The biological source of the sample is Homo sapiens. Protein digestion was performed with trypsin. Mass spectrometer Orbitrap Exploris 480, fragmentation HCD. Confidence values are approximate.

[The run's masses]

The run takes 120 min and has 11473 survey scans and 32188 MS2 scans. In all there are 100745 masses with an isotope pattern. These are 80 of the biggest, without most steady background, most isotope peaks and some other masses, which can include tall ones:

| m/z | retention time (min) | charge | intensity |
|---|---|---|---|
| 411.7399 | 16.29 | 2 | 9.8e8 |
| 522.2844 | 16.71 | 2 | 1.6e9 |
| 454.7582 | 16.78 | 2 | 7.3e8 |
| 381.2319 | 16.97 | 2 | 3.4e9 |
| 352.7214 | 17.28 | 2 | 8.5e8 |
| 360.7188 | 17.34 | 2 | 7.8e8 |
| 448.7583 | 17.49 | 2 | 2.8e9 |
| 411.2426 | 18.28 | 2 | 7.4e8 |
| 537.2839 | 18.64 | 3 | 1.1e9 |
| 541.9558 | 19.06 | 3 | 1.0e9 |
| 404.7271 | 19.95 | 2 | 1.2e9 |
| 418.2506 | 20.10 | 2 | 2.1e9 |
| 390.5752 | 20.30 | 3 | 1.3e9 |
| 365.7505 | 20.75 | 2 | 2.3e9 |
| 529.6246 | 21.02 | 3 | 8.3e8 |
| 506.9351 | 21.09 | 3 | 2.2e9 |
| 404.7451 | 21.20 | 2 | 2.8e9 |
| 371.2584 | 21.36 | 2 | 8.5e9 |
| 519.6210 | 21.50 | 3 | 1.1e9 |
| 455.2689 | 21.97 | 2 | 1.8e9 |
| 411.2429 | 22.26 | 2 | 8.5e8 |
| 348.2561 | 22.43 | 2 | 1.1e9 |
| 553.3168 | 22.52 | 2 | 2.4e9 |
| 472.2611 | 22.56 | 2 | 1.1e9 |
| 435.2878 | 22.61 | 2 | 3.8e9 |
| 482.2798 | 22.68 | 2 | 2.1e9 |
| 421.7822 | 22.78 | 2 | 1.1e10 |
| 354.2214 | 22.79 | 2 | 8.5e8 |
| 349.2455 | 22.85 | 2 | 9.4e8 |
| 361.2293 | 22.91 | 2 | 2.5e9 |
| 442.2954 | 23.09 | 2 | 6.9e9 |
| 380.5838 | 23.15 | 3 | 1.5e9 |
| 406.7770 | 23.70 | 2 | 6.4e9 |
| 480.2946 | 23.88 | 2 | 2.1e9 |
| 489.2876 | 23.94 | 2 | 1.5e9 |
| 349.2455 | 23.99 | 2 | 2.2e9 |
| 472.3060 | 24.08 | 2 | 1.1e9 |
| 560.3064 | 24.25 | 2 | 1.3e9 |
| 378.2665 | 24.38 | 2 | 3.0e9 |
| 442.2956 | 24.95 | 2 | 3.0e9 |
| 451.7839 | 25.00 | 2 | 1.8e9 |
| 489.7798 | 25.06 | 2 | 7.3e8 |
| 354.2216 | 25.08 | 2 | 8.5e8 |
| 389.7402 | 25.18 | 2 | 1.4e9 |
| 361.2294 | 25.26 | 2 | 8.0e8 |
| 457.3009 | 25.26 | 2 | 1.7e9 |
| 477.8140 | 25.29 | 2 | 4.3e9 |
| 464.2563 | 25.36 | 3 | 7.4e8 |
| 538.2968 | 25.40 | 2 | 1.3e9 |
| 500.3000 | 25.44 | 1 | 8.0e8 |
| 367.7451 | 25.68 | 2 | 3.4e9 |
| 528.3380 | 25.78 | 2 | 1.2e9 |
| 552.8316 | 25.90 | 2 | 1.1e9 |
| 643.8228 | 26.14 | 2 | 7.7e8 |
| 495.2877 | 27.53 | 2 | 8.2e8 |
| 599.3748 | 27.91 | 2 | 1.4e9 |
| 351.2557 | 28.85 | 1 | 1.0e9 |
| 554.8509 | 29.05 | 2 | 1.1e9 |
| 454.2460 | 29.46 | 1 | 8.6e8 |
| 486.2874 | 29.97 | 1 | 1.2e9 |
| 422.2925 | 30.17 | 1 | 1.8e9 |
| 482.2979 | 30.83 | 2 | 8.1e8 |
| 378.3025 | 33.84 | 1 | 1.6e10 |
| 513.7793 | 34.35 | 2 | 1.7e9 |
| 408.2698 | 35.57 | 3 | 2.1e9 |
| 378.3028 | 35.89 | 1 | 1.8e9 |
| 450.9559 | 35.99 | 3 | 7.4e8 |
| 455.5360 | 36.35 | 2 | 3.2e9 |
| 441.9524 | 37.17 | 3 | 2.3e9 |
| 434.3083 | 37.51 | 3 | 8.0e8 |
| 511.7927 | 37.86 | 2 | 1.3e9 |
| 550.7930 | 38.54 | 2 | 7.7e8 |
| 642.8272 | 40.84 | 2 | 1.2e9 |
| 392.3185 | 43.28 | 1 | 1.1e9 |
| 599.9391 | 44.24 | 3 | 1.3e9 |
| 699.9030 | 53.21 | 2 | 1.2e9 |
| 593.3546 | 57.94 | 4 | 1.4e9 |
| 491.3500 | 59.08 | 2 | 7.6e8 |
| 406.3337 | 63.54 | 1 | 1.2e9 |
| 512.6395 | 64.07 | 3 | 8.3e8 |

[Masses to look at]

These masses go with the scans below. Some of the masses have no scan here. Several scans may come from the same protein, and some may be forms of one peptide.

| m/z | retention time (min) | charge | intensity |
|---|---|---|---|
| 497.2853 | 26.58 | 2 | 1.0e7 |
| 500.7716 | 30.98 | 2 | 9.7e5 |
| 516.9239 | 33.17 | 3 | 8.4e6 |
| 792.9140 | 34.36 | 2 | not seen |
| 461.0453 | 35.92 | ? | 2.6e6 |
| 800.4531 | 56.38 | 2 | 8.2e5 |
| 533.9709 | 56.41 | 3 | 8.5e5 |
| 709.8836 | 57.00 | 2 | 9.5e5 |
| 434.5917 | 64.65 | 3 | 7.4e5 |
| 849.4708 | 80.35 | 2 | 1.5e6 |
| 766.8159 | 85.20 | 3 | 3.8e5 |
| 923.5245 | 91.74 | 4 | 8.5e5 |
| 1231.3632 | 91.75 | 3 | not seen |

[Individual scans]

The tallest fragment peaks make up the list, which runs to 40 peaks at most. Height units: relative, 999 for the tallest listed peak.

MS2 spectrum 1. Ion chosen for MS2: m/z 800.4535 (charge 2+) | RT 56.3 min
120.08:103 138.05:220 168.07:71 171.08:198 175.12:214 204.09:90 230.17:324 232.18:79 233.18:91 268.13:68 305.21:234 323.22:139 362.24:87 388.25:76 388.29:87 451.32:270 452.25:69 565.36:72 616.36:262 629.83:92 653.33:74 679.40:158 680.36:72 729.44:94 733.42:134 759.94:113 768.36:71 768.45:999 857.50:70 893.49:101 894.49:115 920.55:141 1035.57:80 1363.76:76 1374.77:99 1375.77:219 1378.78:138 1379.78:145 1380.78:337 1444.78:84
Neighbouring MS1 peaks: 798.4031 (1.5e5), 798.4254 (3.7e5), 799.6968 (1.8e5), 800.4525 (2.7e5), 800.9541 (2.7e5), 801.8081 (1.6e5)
Suggested sequence: [TMTpro]-M[Oxidation]LDLQNNK[TMTpro] (0.90)
Protein: Asporin (ASPN, Q9BXN1)
Peaks accounted for: whole tag = 305.21, y1 = 451.32, b1 = 452.25, y2 = 565.36, b3-CH4SO = 616.36, y3 = 679.40, b3 = 680.36, b4-CH4SO = 729.44, precursor-CH4SO(2+) = 768.45, b5-CH4SO = 857.50, y5 = 920.55, y6 = 1035.57

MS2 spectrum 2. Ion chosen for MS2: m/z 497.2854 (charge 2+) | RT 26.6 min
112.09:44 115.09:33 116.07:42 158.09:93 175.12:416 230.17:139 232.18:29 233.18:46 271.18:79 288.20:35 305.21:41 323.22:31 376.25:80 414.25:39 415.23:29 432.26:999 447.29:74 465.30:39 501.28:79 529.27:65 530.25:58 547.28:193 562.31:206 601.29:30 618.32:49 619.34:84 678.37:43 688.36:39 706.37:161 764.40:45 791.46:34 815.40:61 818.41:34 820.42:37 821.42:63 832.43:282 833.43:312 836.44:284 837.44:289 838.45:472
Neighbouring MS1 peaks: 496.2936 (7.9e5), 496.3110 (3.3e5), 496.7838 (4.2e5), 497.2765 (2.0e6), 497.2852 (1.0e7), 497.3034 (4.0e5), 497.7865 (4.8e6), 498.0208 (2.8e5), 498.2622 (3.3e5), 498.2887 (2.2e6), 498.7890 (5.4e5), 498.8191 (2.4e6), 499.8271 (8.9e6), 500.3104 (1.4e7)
Suggested sequence: [TMTpro]-AAN[Deamidated]GSLR (0.99)
Protein: Lysosome-associated membrane glycoprotein 1 (LAMP1, P11279)
Peaks accounted for: immonium R-NH3 = 112.09, y1-NH3 = 158.09, y1 = 175.12, y2-NH3 = 271.18, y2 = 288.20, whole tag = 305.21, b1 = 376.25, y4-H2O = 414.25, y4-NH3 = 415.23, y4 = 432.26, b2 = 447.29, y5-H2O = 529.27, y5-NH3 = 530.25, y5 = 547.28, b3 = 562.31, y6-NH3 = 601.29, y6 = 618.32, b4 = 619.34, a5 = 678.37, b5-H2O = 688.36, b5 = 706.37

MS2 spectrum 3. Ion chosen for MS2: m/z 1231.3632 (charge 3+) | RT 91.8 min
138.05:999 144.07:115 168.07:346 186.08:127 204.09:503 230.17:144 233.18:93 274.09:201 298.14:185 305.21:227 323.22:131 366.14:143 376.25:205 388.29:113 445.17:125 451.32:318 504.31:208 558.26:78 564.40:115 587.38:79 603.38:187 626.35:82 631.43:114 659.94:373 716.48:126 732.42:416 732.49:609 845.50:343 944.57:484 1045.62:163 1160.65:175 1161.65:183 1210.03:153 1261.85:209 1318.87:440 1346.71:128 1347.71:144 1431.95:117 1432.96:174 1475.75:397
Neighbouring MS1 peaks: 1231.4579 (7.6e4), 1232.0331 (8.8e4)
Suggested sequence: [TMTpro]-AQVEIVTDGEEPAEM[Oxidation]IQVLGPK[TMTpro]PALK[TMTpro] as its M+1 isotope (0.70); else [TMTpro]-AQVEIVTDGEEP[Oxidation]AEMIQVLGPK[TMTpro]PALK[TMTpro] as its M+1 isotope (0.30)
Protein: Macrophage-capping protein (CAPG, P40121)
Peaks accounted for (top candidate): internal-EPA = 298.14, whole tag = 305.21, b1 = 376.25, internal-PAEM[Oxidation] = 445.17, y1 = 451.32, b2 = 504.31, internal-PAEM[Oxidation]I = 558.26, y2 = 564.40, internal-GPK[TMTpro] = 587.38, b3 = 603.38, y6(2+) = 631.43, y7(2+) = 659.94, y8(2+) = 716.48, b4 = 732.42, y4 = 732.49, b5 = 845.50, b6 = 944.57, b7 = 1045.62, b8 = 1160.65, b8 M+1 = 1161.65, y6 = 1261.85, y7 = 1318.87, b10 = 1346.71, b10 M+1 = 1347.71, y8 = 1431.95, y8 M+1 = 1432.96, b11 = 1475.75

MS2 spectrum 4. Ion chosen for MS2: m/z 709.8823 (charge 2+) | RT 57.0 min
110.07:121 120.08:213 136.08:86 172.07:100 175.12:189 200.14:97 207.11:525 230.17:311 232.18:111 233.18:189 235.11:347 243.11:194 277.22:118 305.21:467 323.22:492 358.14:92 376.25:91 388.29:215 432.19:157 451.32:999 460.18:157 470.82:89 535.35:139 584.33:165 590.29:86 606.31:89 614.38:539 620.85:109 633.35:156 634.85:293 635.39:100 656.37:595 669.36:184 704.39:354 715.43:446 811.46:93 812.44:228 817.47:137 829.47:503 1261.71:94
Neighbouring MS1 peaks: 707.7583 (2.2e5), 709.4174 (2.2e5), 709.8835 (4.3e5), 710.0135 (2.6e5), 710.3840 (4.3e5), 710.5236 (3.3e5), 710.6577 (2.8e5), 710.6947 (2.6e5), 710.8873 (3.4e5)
Suggested sequence: SFAGNLNTYK[TMTpro] (0.99)
Protein: ATP-dependent 6-phosphofructokinase, platelet type (PFKP, Q01813)
Peaks accounted for: immonium F = 120.08, immonium Y = 136.08, internal-GN = 172.07, a2 = 207.11, b2 = 235.11, internal-AGN = 243.11, whole tag = 305.21, y1 = 451.32, b5-NH3 = 460.18, b6 = 590.29, y2 = 614.38, y3 = 715.43, y4-H2O = 811.46, y4-NH3 = 812.44, y4 = 829.47

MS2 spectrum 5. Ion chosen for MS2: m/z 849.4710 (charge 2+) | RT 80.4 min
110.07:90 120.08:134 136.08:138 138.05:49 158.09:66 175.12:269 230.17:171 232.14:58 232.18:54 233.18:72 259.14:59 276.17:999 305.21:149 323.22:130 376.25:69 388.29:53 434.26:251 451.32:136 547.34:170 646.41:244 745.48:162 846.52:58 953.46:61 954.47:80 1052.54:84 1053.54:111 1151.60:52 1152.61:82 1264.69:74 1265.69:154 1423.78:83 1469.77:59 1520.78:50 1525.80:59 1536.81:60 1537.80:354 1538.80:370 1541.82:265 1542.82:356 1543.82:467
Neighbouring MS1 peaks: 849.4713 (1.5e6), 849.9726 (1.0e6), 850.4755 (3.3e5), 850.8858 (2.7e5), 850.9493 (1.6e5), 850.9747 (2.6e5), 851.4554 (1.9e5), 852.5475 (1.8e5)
Suggested sequence: [TMTpro]-ELVVTQLGYDTR (0.99)
Protein: ATP-dependent 6-phosphofructokinase, platelet type (PFKP, Q01813)
Peaks accounted for: immonium Y = 136.08, y1-NH3 = 158.09, y1 = 175.12, y2-NH3 = 259.14, y2 = 276.17, whole tag = 305.21, b1 = 434.26, b2 = 547.34, b3 = 646.41, b4 = 745.48, b5 = 846.52, y8 = 953.46, y9 = 1052.54, y9 M+1 = 1053.54, y10 = 1151.60, y11 = 1264.69

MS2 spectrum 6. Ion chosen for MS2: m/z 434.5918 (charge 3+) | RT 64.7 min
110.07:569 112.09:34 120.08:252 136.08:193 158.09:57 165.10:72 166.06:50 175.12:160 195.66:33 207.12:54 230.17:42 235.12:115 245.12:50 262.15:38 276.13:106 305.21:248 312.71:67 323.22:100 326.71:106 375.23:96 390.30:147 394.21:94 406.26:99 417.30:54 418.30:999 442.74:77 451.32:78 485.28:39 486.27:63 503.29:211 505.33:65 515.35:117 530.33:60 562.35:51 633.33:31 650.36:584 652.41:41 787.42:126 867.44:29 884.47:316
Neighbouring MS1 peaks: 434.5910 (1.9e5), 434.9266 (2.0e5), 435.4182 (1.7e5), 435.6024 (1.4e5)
Suggested sequence: [TMTpro]-LPHFQLSR (0.99)
Protein: Transmembrane protein 33 (TMEM33, P57088)
Peaks accounted for: immonium H = 110.07, immonium R-NH3 = 112.09, immonium F = 120.08, y1-NH3 = 158.09, y1 = 175.12, internal-PH-CO = 207.12, internal-PH = 235.12, y2-NH3 = 245.12, y2 = 262.15, internal-FQ = 276.13, whole tag = 305.21, b3(2+) = 326.71, y3 = 375.23, a1 = 390.30, y6(2+) = 394.21, b1 = 418.30, y7(2+) = 442.74, y4-H2O = 485.28, y4-NH3 = 486.27, y4 = 503.29, b2 = 515.35, y5-NH3 = 633.33, y5 = 650.36, b3 = 652.41, y6 = 787.42, y7-NH3 = 867.44, y7 = 884.47

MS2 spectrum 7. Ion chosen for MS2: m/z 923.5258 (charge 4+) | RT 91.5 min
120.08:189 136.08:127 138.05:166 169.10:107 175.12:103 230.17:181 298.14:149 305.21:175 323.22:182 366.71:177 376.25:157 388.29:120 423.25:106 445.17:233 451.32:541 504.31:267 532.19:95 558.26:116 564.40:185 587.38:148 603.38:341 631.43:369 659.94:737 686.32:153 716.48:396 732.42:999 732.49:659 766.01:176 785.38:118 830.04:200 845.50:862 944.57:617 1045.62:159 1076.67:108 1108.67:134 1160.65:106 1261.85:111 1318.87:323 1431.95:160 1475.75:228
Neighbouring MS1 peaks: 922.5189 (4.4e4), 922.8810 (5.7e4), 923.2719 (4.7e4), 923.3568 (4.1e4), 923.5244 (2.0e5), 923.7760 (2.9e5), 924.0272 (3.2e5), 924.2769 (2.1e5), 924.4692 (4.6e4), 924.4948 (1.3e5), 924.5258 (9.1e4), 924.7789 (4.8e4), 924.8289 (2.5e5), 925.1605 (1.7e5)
Suggested sequence: [TMTpro]-AQVEIVTDGEEPAEM[Oxidation]IQVLGPK[TMTpro]PALK[TMTpro] (0.99)
Protein: Macrophage-capping protein (CAPG, P40121)
Peaks accounted for: internal-PA = 169.10, internal-EPA = 298.14, whole tag = 305.21, b1 = 376.25, internal-PAEM[Oxidation] = 445.17, y1 = 451.32, b2 = 504.31, internal-PAEM[Oxidation]I = 558.26, y2 = 564.40, internal-GPK[TMTpro] = 587.38, b3 = 603.38, y6(2+) = 631.43, y7(2+) = 659.94, internal-PAEM[Oxidation]IQ = 686.32, y8(2+) = 716.48, b4 = 732.42, y4 = 732.49, y9(2+) = 766.01, y10(2+) = 830.04, b5 = 845.50, b6 = 944.57, b7 = 1045.62, y15-CH4SO(2+) = 1076.67, y15(2+) = 1108.67, b8 = 1160.65, y6 = 1261.85, y7 = 1318.87, y8 = 1431.95, b11 = 1475.75

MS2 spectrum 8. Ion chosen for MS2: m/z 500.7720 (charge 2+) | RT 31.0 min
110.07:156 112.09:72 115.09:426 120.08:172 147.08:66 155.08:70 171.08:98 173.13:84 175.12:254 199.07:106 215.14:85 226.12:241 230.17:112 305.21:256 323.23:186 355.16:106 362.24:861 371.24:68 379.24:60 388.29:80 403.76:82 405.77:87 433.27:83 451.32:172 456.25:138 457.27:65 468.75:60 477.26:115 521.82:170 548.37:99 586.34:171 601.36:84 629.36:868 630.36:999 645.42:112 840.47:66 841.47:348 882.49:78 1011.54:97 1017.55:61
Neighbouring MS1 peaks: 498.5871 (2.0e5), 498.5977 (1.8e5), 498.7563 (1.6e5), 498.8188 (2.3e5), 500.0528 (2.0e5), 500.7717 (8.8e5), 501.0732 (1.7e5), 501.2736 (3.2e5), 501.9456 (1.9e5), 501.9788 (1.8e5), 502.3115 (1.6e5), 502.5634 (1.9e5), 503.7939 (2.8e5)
Suggested sequence: no peptide assigned

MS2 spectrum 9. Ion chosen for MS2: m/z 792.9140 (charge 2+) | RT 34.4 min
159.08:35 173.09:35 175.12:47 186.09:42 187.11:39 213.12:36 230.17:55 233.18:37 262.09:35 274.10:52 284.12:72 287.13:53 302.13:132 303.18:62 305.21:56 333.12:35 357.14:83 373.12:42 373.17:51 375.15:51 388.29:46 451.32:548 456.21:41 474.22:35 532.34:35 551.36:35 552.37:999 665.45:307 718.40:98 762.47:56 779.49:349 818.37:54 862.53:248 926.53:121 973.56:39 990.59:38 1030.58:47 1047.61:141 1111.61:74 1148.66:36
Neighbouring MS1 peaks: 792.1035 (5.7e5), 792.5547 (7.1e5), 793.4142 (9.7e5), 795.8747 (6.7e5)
Suggested sequence: VSDATGQM[Oxidation]NLTK[TMTpro] (0.99)
Protein: Macrophage-capping protein (CAPG, P40121)
Peaks accounted for: internal-TG = 159.08, internal-AT = 173.09, internal-GQ = 186.09, b2 = 187.11, internal-M[Oxidation]N = 262.09, internal-SDA = 274.10, b3-H2O = 284.12, internal-TGQ = 287.13, b3 = 302.13, whole tag = 305.21, internal-GQM[Oxidation] = 333.12, b4 = 373.17, internal-SDAT = 375.15, y1 = 451.32, b5-H2O = 456.21, b5 = 474.22, y2 = 552.37, y3 = 665.45, y4-NH3 = 762.47, y4 = 779.49, y5-CH4SO = 862.53, y5 = 926.53, y6-CH4SO = 990.59, y7-CH4SO = 1047.61, y7 = 1111.61, y8-CH4SO = 1148.66

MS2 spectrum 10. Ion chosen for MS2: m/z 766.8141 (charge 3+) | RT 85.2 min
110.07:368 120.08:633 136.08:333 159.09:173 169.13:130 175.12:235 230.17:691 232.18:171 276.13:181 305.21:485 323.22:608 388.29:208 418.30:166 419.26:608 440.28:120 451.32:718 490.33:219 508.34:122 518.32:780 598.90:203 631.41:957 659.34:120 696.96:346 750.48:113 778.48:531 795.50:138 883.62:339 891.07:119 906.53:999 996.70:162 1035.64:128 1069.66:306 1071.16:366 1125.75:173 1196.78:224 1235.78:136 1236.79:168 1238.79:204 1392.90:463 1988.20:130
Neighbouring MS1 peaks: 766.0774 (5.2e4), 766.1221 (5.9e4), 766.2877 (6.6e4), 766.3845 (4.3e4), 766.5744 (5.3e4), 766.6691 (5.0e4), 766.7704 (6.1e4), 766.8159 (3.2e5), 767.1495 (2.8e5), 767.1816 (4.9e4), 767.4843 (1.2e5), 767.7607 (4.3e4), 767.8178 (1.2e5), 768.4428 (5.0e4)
Suggested sequence: [TMTpro]-NVIFQPVAELK[TMTpro]K[TMTpro] (0.99)
Protein: ATP-dependent 6-phosphofructokinase, platelet type (PFKP, Q01813)
Peaks accounted for: immonium F = 120.08, internal-FQ = 276.13, whole tag = 305.21, b1 = 419.26, y1 = 451.32, a2 = 490.33, b2 = 518.32, y5(2+) = 598.90, b3 = 631.41, y7(2+) = 696.96, a4 = 750.48, b4 = 778.48, y2 = 883.62, y10(2+) = 891.07, b5 = 906.53, y3 = 996.70, y4 = 1125.75, y5 = 1196.78, y7 = 1392.90

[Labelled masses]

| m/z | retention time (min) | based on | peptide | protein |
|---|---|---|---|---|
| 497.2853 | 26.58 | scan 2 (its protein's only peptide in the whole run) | [TMTpro]-AAN[Deamidated]GSLR | LAMP1 (rests on one peptide) |
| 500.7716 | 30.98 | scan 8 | no label | - |
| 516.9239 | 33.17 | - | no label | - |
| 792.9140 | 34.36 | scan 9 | VSDATGQM[Oxidation]NLTK[TMTpro] | CAPG |
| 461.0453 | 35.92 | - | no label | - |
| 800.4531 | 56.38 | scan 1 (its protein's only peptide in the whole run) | [TMTpro]-M[Oxidation]LDLQNNK[TMTpro] | ASPN (rests on one peptide) |
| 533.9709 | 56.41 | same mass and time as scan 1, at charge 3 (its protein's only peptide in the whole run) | [TMTpro]-M[Oxidation]LDLQNNK[TMTpro] | ASPN (rests on one peptide) |
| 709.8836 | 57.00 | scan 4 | SFAGNLNTYK[TMTpro] | PFKP |
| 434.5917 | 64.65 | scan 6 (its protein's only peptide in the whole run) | [TMTpro]-LPHFQLSR | TMEM33 (rests on one peptide) |
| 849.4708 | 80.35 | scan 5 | [TMTpro]-ELVVTQLGYDTR | PFKP |
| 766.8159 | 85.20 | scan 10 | [TMTpro]-NVIFQPVAELK[TMTpro]K[TMTpro] | PFKP |
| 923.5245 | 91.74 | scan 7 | [TMTpro]-AQVEIVTDGEEPAEM[Oxidation]IQVLGPK[TMTpro]PALK[TMTpro] | CAPG |
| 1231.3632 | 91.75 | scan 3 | [TMTpro]-AQVEIVTDGEEPAEM[Oxidation]IQVLGPK[TMTpro]PALK[TMTpro] as its M+1 isotope (site uncertain) | CAPG |

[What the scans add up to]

- Scans 3, 7 and 9: 2 peptides of Macrophage-capping protein (CAPG, P40121). These scans cover residues 206-231 and 254-265 of its 348 residues.
- Scans 4, 5 and 10: 3 peptides of ATP-dependent 6-phosphofructokinase, platelet type (PFKP, Q01813). These scans cover residues 290-301, 386-395 and 726-737 of its 784 residues.